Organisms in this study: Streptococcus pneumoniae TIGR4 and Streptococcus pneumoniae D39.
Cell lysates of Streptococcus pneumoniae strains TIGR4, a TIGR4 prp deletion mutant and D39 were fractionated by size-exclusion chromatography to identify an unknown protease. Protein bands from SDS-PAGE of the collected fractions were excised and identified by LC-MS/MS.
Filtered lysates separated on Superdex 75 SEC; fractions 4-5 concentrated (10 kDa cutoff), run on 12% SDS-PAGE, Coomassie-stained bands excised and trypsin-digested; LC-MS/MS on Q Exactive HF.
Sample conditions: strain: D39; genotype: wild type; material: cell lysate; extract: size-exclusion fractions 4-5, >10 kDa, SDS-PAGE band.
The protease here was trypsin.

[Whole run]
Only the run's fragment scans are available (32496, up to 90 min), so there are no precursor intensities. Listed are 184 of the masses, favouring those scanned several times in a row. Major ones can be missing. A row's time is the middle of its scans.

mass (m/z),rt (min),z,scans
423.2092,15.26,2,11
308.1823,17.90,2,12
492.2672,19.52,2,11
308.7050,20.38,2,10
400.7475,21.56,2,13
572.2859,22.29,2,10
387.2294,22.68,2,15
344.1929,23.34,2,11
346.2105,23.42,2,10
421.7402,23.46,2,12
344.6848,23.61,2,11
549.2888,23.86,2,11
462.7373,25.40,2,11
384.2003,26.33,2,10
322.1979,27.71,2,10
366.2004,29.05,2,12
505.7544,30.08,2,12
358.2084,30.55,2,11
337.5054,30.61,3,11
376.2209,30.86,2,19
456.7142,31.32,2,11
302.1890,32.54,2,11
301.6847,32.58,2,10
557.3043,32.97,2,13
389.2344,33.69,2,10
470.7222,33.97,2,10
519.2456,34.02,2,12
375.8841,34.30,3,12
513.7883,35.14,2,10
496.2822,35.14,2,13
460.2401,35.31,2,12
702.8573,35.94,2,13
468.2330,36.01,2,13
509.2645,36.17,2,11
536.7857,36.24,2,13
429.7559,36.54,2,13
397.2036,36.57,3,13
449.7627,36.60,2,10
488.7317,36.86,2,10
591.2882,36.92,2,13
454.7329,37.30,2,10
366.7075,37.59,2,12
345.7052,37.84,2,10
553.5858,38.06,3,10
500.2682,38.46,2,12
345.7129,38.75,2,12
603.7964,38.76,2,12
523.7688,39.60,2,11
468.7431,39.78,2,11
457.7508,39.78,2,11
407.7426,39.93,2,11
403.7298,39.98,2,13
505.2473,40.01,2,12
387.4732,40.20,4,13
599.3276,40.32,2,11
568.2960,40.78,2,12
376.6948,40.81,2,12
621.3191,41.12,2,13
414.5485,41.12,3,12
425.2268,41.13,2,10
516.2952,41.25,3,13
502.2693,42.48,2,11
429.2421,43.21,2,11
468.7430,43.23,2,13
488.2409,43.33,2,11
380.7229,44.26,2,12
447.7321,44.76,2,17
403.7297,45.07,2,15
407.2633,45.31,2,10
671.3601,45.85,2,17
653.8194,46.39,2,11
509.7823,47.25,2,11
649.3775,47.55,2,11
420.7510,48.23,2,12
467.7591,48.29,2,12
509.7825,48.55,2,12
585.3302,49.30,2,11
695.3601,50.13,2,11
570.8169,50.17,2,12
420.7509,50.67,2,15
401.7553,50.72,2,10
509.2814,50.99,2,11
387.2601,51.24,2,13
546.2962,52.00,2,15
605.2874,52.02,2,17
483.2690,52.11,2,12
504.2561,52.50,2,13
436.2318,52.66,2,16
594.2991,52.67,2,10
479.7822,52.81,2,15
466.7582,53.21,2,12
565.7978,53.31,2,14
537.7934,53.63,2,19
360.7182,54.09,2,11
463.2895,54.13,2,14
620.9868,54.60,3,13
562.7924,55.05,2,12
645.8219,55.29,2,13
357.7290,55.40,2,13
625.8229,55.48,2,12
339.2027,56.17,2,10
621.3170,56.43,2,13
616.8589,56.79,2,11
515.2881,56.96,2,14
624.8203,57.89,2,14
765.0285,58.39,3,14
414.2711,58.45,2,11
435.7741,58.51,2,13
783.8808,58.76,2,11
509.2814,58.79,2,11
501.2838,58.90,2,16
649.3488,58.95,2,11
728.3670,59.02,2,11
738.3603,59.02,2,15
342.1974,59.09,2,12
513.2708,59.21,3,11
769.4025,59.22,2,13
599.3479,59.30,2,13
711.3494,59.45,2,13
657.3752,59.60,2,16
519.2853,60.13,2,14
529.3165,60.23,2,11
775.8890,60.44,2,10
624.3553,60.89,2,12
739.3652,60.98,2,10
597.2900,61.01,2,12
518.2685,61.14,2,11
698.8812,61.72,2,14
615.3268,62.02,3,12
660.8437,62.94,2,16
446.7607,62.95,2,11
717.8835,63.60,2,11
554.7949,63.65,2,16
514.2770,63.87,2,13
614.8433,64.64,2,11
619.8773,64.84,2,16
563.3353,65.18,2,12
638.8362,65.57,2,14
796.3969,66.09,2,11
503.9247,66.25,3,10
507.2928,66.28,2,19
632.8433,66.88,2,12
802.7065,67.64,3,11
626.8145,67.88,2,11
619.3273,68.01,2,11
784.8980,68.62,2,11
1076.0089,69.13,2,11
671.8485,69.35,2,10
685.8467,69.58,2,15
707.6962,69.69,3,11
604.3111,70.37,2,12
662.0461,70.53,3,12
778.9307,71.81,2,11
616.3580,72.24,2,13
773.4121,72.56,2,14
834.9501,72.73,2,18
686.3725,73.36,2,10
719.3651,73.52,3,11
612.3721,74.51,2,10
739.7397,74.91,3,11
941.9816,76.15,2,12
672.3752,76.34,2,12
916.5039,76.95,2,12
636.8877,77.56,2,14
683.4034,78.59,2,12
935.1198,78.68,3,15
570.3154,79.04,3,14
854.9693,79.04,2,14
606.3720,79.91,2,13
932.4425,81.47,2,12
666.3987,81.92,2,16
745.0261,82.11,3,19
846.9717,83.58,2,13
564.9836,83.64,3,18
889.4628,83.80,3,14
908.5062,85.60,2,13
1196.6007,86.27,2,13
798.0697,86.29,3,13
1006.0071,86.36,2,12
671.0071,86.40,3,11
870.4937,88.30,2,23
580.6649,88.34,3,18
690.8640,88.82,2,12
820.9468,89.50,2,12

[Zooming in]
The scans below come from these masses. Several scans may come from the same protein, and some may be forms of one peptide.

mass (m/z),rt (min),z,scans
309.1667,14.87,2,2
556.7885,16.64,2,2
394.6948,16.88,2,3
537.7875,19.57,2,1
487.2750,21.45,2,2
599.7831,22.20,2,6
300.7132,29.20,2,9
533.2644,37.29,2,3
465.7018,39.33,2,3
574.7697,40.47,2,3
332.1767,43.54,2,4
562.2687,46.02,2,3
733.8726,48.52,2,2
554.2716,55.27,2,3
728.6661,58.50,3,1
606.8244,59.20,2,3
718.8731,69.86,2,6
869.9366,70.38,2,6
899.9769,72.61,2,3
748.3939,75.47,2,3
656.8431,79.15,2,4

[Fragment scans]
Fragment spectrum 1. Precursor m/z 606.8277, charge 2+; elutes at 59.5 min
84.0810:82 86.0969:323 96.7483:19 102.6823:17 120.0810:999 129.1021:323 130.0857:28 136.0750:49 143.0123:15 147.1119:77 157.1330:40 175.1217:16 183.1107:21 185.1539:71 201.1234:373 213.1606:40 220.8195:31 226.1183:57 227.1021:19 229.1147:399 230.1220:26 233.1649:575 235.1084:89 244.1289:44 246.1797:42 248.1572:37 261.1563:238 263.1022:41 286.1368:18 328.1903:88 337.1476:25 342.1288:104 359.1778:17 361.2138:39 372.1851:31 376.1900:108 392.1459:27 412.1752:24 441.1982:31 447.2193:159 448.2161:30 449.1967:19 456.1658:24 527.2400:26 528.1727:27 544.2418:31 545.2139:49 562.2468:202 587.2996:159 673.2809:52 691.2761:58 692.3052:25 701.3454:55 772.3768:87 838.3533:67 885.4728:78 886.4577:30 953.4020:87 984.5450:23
Assignment: DLVLANPEDVK [99%]
From: Homoserine dehydrogenase (hom, A0A0H2ZNU7)
Matched peaks: 147.11 = y1, 246.18 = y2, 361.21 = y3, 587.30 = y5, 701.35 = y6, 772.38 = y7, 885.47 = y8, 984.55 = y9, 229.11 = b2, 328.19 = b3, 129.10 = y1-H2O, 130.09 = y1-NH3, 201.12 = a2, 342.13 = int. PED, 441.20 = int. PEDV, 84.08 = K-NH3 immonium, 86.10 = L/I immonium

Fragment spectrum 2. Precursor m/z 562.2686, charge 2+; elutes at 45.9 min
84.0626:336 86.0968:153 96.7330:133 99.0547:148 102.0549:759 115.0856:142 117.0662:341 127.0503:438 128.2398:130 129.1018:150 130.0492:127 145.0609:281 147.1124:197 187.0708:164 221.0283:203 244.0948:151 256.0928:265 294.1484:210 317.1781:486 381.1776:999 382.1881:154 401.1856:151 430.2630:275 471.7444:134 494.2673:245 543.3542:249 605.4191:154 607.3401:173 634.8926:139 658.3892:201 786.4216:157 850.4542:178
Assignment: GSEGADLISM[Oxidation]K [99%]
From: Foldase protein PrsA (prsA, Q04KU8)
Matched peaks: 147.11 = y1, 294.15 = y2, 381.18 = y3, 494.27 = y4, 607.34 = y5, 145.06 = b2, 129.10 = y1-H2O, 430.26 = y4-CH4SO, 127.05 = b2-H2O, 256.09 = b3-H2O, 117.07 = a2, 187.07 = int. EG, 244.09 = int. GAD, 86.10 = L/I immonium, 102.05 = E immonium

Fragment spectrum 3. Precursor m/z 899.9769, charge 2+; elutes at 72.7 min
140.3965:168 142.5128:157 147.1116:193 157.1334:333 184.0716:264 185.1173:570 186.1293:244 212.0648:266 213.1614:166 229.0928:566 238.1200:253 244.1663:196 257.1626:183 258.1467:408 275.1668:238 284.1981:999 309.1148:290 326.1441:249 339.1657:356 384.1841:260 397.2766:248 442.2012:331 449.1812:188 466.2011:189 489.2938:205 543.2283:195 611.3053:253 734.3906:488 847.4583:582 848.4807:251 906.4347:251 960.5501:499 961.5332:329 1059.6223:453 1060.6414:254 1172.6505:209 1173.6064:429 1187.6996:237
Assignment: NNPSAQQVLLNMTIQK [99%]
From: Foldase protein PrsA (prsA, Q04KU8)
Matched peaks: 147.11 = y1, 275.17 = y2, 489.29 = y4, 734.39 = y6, 847.46 = y7, 960.55 = y8, 1059.62 = y9, 1187.70 = y10, 229.09 = b2, 326.14 = b3, 258.15 = y2-NH3, 212.06 = b2-NH3, 309.11 = b3-NH3, 466.20 = b5-H2O, 384.18 = int. PSAQ

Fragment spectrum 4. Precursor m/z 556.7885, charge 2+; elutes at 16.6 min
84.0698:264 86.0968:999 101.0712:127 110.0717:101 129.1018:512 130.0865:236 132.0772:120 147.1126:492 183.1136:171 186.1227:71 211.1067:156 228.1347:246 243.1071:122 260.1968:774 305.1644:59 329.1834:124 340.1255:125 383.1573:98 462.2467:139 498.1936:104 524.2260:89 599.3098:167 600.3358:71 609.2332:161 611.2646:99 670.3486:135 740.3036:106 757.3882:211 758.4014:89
Assignment: INQSAHSDIK [99%]
From: Homoserine dehydrogenase (hom, A0A0H2ZNU7)
Matched peaks: 147.11 = y1, 260.20 = y2, 462.25 = y4, 599.31 = y5, 670.35 = y6, 757.39 = y7, 228.13 = b2, 129.10 = y1-H2O, 130.09 = y1-NH3, 211.11 = b2-NH3, 243.11 = int. NQ, 340.13 = int. HSD, 86.10 = L/I immonium, 101.07 = Q immonium, 110.07 = H immonium

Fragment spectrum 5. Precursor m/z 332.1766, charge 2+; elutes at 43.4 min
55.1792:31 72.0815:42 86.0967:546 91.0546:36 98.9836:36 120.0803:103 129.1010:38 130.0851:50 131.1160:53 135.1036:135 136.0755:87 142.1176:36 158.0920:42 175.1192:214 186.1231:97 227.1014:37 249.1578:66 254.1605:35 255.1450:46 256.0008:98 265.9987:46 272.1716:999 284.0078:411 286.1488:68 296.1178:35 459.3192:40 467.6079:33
Assignment: none found

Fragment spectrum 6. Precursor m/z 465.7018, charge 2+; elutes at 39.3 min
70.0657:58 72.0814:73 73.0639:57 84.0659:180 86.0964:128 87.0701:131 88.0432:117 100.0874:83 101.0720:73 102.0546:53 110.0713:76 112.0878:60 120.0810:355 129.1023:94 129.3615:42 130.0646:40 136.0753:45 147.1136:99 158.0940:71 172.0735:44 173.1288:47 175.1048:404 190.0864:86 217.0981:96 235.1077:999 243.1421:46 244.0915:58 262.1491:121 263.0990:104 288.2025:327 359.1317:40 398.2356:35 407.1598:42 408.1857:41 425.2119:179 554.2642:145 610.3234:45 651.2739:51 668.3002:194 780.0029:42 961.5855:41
Assignment: DFNEYSR [99%]
From: Homoserine dehydrogenase (hom, A0A0H2ZNU7)
Matched peaks: 262.15 = y2, 425.21 = y3, 554.26 = y4, 668.30 = y5, 408.19 = y6^2+, 263.10 = b2, 158.09 = y1-NH3, 651.27 = y5-NH3, 359.13 = b3-H2O, 235.11 = a2, 244.09 = int. NE, 102.05 = E immonium, 112.09 = R-NH3 immonium, 120.08 = F immonium, 136.08 = Y immonium

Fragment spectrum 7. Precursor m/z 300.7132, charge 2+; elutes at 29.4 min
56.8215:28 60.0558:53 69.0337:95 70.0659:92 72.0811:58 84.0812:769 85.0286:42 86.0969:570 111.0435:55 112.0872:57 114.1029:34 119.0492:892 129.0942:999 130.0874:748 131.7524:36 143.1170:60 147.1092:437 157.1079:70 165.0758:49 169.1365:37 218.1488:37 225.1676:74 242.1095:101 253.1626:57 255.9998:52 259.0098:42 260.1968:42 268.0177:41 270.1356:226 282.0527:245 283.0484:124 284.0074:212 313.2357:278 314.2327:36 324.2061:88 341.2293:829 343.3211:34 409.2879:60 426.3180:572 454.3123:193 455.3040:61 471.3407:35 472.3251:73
Assignment: none found

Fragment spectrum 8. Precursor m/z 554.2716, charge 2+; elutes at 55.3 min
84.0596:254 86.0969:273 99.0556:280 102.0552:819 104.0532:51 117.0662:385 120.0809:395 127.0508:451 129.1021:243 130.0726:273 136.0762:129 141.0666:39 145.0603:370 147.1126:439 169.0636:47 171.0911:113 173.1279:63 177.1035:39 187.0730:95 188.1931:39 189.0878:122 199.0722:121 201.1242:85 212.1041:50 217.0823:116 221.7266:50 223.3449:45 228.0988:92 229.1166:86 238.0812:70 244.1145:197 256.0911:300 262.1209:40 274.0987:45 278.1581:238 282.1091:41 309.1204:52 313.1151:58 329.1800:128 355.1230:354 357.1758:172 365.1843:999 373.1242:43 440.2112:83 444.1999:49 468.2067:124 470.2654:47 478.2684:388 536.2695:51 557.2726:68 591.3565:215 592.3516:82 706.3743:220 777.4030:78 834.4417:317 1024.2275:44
Compared with scan 2, this peptide measures about 15.99 Da lighter. Recurring here: scan 2's b2 and y1. Shifted by that mass: scan 2's y2 to 278.16, y3 to 365.18, y4 to 478.27, y5 to 591.36.
Assignment: GSEGADLISMK [99%]
From: Foldase protein PrsA (prsA, Q04KU8)
Matched peaks: 147.11 = y1, 278.16 = y2, 365.18 = y3, 478.27 = y4, 591.36 = y5, 706.37 = y6, 777.40 = y7, 834.44 = y8, 145.06 = b2, 274.10 = b3, 129.10 = y1-H2O, 127.05 = b2-H2O, 256.09 = b3-H2O, 313.12 = b4-H2O, 117.07 = a2, 173.13 = int. IS-CO, 187.07 = int. EG, 189.09 = int. SE-CO, 199.07 = int. SE-H2O, 201.12 = int. IS, 217.08 = int. SE, 229.12 = int. DL, 357.18 = int. GADL, 86.10 = L/I immonium, 102.06 = E immonium, 104.05 = M immonium

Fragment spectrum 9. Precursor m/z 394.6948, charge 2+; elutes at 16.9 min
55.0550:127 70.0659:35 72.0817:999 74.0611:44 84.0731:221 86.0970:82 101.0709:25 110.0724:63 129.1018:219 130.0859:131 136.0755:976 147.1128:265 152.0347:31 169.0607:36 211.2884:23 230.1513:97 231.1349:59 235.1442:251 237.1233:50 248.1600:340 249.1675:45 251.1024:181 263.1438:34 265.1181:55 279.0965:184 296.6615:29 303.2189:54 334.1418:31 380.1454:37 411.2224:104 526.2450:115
Assignment: no peptide assigned

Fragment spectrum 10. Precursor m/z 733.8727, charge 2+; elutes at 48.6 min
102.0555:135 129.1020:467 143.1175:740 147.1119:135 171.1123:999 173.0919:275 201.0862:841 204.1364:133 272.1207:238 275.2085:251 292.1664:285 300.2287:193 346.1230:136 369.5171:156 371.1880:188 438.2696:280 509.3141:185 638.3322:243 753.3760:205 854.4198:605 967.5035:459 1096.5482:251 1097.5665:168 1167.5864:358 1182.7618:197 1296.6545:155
Assignment: VAEAELTDEAYKK [99%]
From: Foldase protein PrsA (prsA, Q04KU8)
Matched peaks: 147.11 = y1, 275.21 = y2, 438.27 = y3, 509.31 = y4, 753.38 = y6, 854.42 = y7, 967.50 = y8, 1096.55 = y9, 1167.59 = y10, 171.11 = b2, 371.19 = b4, 129.10 = y1-H2O, 143.12 = a2, 173.09 = int. AE-CO, 201.09 = int. AE, 272.12 = int. AEA, 292.17 = int. YK, 346.12 = int. TDE, 102.06 = E immonium

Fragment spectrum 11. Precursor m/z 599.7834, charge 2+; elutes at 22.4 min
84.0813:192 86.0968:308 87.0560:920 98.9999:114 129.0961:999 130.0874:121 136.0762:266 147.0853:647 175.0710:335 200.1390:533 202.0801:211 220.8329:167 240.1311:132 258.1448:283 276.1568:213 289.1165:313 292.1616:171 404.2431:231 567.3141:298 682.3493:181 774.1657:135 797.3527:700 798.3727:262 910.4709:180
Assignment: SSNIDDYKEK [99%]
From: Foldase protein PrsA (prsA, Q04KU8)
Matched peaks: 276.16 = y2, 404.24 = y3, 567.31 = y4, 682.35 = y5, 797.35 = y6, 175.07 = b2, 289.12 = b3, 130.09 = y1-NH3, 258.14 = y2-H2O, 84.08 = K-NH3 immonium, 86.10 = L/I immonium, 87.06 = N immonium, 136.08 = Y immonium

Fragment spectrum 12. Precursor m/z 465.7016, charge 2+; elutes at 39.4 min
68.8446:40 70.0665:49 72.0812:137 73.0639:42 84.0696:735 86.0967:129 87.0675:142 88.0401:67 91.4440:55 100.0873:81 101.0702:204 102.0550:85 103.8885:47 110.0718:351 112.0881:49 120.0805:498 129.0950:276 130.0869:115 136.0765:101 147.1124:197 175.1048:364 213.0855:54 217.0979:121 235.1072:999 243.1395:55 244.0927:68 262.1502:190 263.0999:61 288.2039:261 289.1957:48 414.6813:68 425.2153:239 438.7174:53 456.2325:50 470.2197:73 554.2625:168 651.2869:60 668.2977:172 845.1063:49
The same precursor as scan 6 and at about the same time. Shared peaks include scan 6's b2, y2, y3, y4 and y5.
Assignment: DFNEYSR [95%]
From: Homoserine dehydrogenase (hom, A0A0H2ZNU7)
Matched peaks: 262.15 = y2, 425.22 = y3, 554.26 = y4, 668.30 = y5, 263.10 = b2, 88.04 = a1, 235.11 = a2, 102.06 = E immonium, 112.09 = R-NH3 immonium, 120.08 = F immonium, 136.08 = Y immonium

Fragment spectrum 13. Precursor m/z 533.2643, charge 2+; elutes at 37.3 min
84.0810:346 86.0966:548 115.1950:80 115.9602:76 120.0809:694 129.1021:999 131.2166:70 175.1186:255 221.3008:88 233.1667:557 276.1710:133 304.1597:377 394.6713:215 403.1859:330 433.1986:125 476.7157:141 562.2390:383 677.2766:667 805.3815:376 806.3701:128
Assignment: LFKDEEER [99%]
From: Oligopeptide transport ATP-binding protein AmiF (amiF, P18766)
Matched peaks: 175.12 = y1, 304.16 = y2, 433.20 = y3, 562.24 = y4, 677.28 = y5, 805.38 = y6, 403.19 = y6^2+, 476.72 = y7^2+, 394.67 = y6-NH3^2+, 233.17 = a2, 276.17 = int. FK, 84.08 = K-NH3 immonium, 86.10 = L/I immonium, 120.08 = F immonium

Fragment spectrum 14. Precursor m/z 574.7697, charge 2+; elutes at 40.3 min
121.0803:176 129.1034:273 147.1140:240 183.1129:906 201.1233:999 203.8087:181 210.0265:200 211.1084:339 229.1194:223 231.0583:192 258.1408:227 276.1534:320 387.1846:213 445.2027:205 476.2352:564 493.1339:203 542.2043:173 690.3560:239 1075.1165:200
Assignment: EVDDTIAEEK [99%]
From: Foldase protein PrsA (prsA, Q04KU8)
Matched peaks: 147.11 = y1, 276.15 = y2, 476.24 = y4, 690.36 = y6, 229.12 = b2, 129.10 = y1-H2O, 258.14 = y2-H2O, 387.18 = y3-H2O, 211.11 = b2-H2O, 542.20 = b5-H2O, 201.12 = a2

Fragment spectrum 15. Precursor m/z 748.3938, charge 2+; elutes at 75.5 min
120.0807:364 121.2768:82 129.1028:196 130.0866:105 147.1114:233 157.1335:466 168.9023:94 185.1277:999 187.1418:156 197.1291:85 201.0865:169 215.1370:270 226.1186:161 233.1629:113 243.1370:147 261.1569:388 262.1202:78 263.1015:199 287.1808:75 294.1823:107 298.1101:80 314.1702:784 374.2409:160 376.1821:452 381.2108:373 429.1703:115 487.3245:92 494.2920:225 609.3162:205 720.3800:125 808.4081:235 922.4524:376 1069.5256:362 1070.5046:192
Assignment: LAEIFNAQDISFK [99%]
From: Homoserine dehydrogenase (hom, A0A0H2ZNU7)
Matched peaks: 147.11 = y1, 294.18 = y2, 381.21 = y3, 494.29 = y4, 609.32 = y5, 808.41 = y7, 922.45 = y8, 1069.53 = y9, 185.13 = b2, 314.17 = b3, 129.10 = y1-H2O, 130.09 = y1-NH3, 157.13 = a2, 201.09 = int. AE, 233.16 = int. IF-CO, 261.16 = int. IF, 429.17 = int. NAQD, 120.08 = F immonium

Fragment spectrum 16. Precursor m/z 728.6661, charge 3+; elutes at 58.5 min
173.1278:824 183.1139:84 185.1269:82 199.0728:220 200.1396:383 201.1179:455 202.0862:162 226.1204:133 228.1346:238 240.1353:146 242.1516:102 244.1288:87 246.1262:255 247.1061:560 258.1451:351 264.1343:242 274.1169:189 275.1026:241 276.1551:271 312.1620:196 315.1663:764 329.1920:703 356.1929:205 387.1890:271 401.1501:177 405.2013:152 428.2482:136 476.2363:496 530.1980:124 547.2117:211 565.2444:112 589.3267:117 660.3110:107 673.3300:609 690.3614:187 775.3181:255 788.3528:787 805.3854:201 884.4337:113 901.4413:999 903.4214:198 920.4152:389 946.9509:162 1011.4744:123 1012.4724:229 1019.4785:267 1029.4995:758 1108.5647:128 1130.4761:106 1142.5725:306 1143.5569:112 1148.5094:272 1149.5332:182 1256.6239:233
Against scan 14, the neutral mass is about 1035.45 Da heavier. The peaks in common include scan 14's y2, y4 and y6.
Assignment: QYGSELDDKEVDDTIAEEK [99%]
From: Foldase protein PrsA (prsA, Q04KU8)
Matched peaks: 276.16 = y2, 405.20 = y3, 476.24 = y4, 589.33 = y5, 690.36 = y6, 805.39 = y7, 920.42 = y8, 1019.48 = y9, 1148.51 = y10, 946.95 = y17^2+, 258.15 = y2-H2O, 387.19 = y3-H2O, 673.33 = y6-NH3, 788.35 = y7-NH3, 274.12 = b2-H2O, 275.10 = b2-NH3, 547.21 = b5-H2O, 660.31 = b6-H2O, 775.32 = b7-H2O, 264.13 = a2
Looks chimeric with: SINLQIDTNEPGR (2+), giving 315.17 = b3, 329.19 = y3, 428.25 = b4, 1142.57 = y10, 1256.62 = y11

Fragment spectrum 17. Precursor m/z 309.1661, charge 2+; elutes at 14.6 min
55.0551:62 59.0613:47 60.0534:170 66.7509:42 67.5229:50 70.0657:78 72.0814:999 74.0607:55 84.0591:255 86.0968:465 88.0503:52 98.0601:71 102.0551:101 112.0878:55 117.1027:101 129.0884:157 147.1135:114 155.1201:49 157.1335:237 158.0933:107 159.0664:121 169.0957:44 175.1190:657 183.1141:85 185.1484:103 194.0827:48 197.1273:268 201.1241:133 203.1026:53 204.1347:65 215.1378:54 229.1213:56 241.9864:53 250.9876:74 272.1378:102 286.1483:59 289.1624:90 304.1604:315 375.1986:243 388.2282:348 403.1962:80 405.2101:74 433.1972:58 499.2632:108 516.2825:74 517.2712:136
Assignment: unknown

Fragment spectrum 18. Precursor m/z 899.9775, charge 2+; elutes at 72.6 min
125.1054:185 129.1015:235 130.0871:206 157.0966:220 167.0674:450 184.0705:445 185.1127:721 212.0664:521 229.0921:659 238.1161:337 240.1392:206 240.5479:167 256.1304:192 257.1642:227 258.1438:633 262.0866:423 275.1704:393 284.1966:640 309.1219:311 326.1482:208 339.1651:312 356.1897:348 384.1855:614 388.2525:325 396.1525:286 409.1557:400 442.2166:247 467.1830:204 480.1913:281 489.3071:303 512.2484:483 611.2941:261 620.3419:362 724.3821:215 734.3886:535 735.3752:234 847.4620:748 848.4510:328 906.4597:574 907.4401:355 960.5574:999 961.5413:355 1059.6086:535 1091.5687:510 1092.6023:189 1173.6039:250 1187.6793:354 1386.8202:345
The same precursor as scan 3 and at about the same time. The peaks in common include scan 3's b2, b3, y2, y6, y7, y8, y9 and y10.
Assignment: NNPSAQQVLLNMTIQK [99%]
From: Foldase protein PrsA (prsA, Q04KU8)
Matched peaks: 275.17 = y2, 388.25 = y3, 489.31 = y4, 620.34 = y5, 734.39 = y6, 847.46 = y7, 960.56 = y8, 1059.61 = y9, 1187.68 = y10, 229.09 = b2, 326.15 = b3, 129.10 = y1-H2O, 130.09 = y1-NH3, 258.14 = y2-NH3, 212.07 = b2-NH3, 309.12 = b3-NH3, 396.15 = b4-NH3, 467.18 = b5-NH3, 238.12 = int. PSA-H2O, 256.13 = int. PSA, 356.19 = int. QQV, 384.19 = int. PSAQ, 512.25 = int. PSAQQ

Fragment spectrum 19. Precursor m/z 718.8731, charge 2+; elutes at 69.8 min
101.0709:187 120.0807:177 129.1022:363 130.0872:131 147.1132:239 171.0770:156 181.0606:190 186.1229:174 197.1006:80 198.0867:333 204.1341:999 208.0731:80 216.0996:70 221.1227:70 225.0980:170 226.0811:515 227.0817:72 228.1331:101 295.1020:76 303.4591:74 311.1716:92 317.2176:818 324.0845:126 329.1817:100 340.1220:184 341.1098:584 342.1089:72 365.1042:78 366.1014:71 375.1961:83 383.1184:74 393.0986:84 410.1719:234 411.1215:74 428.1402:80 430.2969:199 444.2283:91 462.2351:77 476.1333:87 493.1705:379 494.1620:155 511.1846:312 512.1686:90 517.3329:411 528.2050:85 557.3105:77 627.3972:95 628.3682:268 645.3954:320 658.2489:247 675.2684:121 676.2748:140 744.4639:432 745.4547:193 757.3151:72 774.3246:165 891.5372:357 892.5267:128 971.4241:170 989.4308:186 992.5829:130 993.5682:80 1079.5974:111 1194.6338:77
Assignment: QNDSTFVQSIIGK [99%]
From: Foldase protein PrsA (prsA, Q04KU8)
Matched peaks: 147.11 = y1, 204.13 = y2, 317.22 = y3, 430.30 = y4, 517.33 = y5, 645.40 = y6, 744.46 = y7, 891.54 = y8, 992.58 = y9, 1079.60 = y10, 1194.63 = y11, 129.10 = y1-H2O, 130.09 = y1-NH3, 186.12 = y2-H2O, 628.37 = y6-NH3, 225.10 = b2-H2O, 226.08 = b2-NH3, 340.12 = b3-H2O, 341.11 = b3-NH3, 428.14 = b4-NH3, 528.21 = b5-H2O, 675.27 = b6-H2O, 989.43 = b9-H2O, 101.07 = a1, 198.09 = int. QS-H2O, 216.10 = int. QS, 228.13 = int. VQ, 311.17 = int. QSI-H2O, 329.18 = int. QSI, 462.24 = int. FVQS, 120.08 = F immonium, 227.08 = b2-NH3 iso1

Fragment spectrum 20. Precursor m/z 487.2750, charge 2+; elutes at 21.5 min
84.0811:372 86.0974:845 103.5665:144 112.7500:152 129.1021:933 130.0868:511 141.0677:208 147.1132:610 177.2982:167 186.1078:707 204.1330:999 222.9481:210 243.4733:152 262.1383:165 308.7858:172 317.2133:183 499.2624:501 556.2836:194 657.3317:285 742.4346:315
Assignment: RLNDGTIGK [99%]
From: Homoserine dehydrogenase (hom, A0A0H2ZNU7)
Matched peaks: 147.11 = y1, 204.13 = y2, 499.26 = b4, 556.28 = b5, 657.33 = b6, 129.10 = y1-H2O, 130.09 = y1-NH3, 84.08 = K-NH3 immonium, 86.10 = L/I immonium

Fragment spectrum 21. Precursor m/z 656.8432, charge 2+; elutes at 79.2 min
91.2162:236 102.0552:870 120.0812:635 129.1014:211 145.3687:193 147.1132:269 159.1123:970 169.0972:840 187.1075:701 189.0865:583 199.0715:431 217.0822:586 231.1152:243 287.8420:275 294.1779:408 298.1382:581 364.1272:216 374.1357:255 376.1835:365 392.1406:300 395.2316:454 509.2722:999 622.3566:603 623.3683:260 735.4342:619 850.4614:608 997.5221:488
Assignment: VSEFDLLNTFK [99%]
From: Homoserine dehydrogenase (hom, A0A0H2ZNU7)
Matched peaks: 147.11 = y1, 294.18 = y2, 395.23 = y3, 509.27 = y4, 622.36 = y5, 735.43 = y6, 850.46 = y7, 997.52 = y8, 187.11 = b2, 129.10 = y1-H2O, 169.10 = b2-H2O, 298.14 = b3-H2O, 159.11 = a2, 189.09 = int. SE-CO, 199.07 = int. SE-H2O, 217.08 = int. SE, 376.18 = int. FDL, 102.06 = E immonium, 120.08 = F immonium

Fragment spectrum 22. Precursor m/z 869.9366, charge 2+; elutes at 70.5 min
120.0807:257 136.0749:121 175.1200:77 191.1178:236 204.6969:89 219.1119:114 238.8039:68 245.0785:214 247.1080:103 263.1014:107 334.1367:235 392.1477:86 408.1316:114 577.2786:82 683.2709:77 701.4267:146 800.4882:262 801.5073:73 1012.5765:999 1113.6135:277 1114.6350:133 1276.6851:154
Assignment: AFDEYTPDVTAQIIR [99%]
From: Foldase protein PrsA (prsA, Q04KU8)
Matched peaks: 175.12 = y1, 701.43 = y6, 800.49 = y7, 1012.58 = y9, 1113.61 = y10, 1276.69 = y11, 219.11 = b2, 334.14 = b3, 191.12 = a2, 263.10 = int. FD, 120.08 = F immonium, 136.07 = Y immonium

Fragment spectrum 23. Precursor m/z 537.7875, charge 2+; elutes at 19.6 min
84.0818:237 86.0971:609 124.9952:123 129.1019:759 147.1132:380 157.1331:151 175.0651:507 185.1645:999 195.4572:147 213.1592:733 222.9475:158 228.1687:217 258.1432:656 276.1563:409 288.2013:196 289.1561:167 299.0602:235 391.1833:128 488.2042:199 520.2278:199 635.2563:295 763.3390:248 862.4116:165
Assignment: VLVKDEDEK [99%]
From: Homoserine dehydrogenase (hom, A0A0H2ZNU7)
Matched peaks: 147.11 = y1, 276.16 = y2, 391.18 = y3, 520.23 = y4, 635.26 = y5, 763.34 = y6, 862.41 = y7, 213.16 = b2, 129.10 = y1-H2O, 258.14 = y2-H2O, 185.16 = a2, 84.08 = K-NH3 immonium, 86.10 = L/I immonium

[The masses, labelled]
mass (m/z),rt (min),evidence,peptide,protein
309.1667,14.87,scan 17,no label,-
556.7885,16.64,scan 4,INQSAHSDIK,hom
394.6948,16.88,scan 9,no label,-
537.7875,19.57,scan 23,VLVKDEDEK,hom
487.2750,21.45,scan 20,RLNDGTIGK,hom
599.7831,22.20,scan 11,SSNIDDYKEK,prsA
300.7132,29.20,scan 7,no label,-
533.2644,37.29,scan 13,LFKDEEER,amiF
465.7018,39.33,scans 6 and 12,DFNEYSR,hom
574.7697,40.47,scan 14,EVDDTIAEEK,prsA
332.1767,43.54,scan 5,no label,-
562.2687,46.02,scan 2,GSEGADLISM[Oxidation]K,prsA
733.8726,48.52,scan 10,VAEAELTDEAYKK,prsA
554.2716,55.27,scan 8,GSEGADLISMK,prsA
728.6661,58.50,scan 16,QYGSELDDKEVDDTIAEEK,prsA
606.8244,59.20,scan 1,DLVLANPEDVK,hom
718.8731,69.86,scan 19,QNDSTFVQSIIGK,prsA
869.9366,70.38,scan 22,AFDEYTPDVTAQIIR,prsA
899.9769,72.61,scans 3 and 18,NNPSAQQVLLNMTIQK,prsA
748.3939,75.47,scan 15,LAEIFNAQDISFK,hom
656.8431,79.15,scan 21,VSEFDLLNTFK,hom

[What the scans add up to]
- Scans 1, 4, 6, 12, 15, 20, 21 and 23: 7 peptides of Homoserine dehydrogenase (hom, A0A0H2ZNU7). These scans cover residues 28-37, 41-49, 321-347, 366-378 and 414-424 of its 428 residues.
- Scans 2, 3, 8, 10, 11, 14, 16, 18, 19 and 22: 8 peptides of Foldase protein PrsA (prsA, Q04KU8). These scans cover residues 24-34, 49-64, 69-87, 125-152, 246-255 and 265-277 of its 313 residues.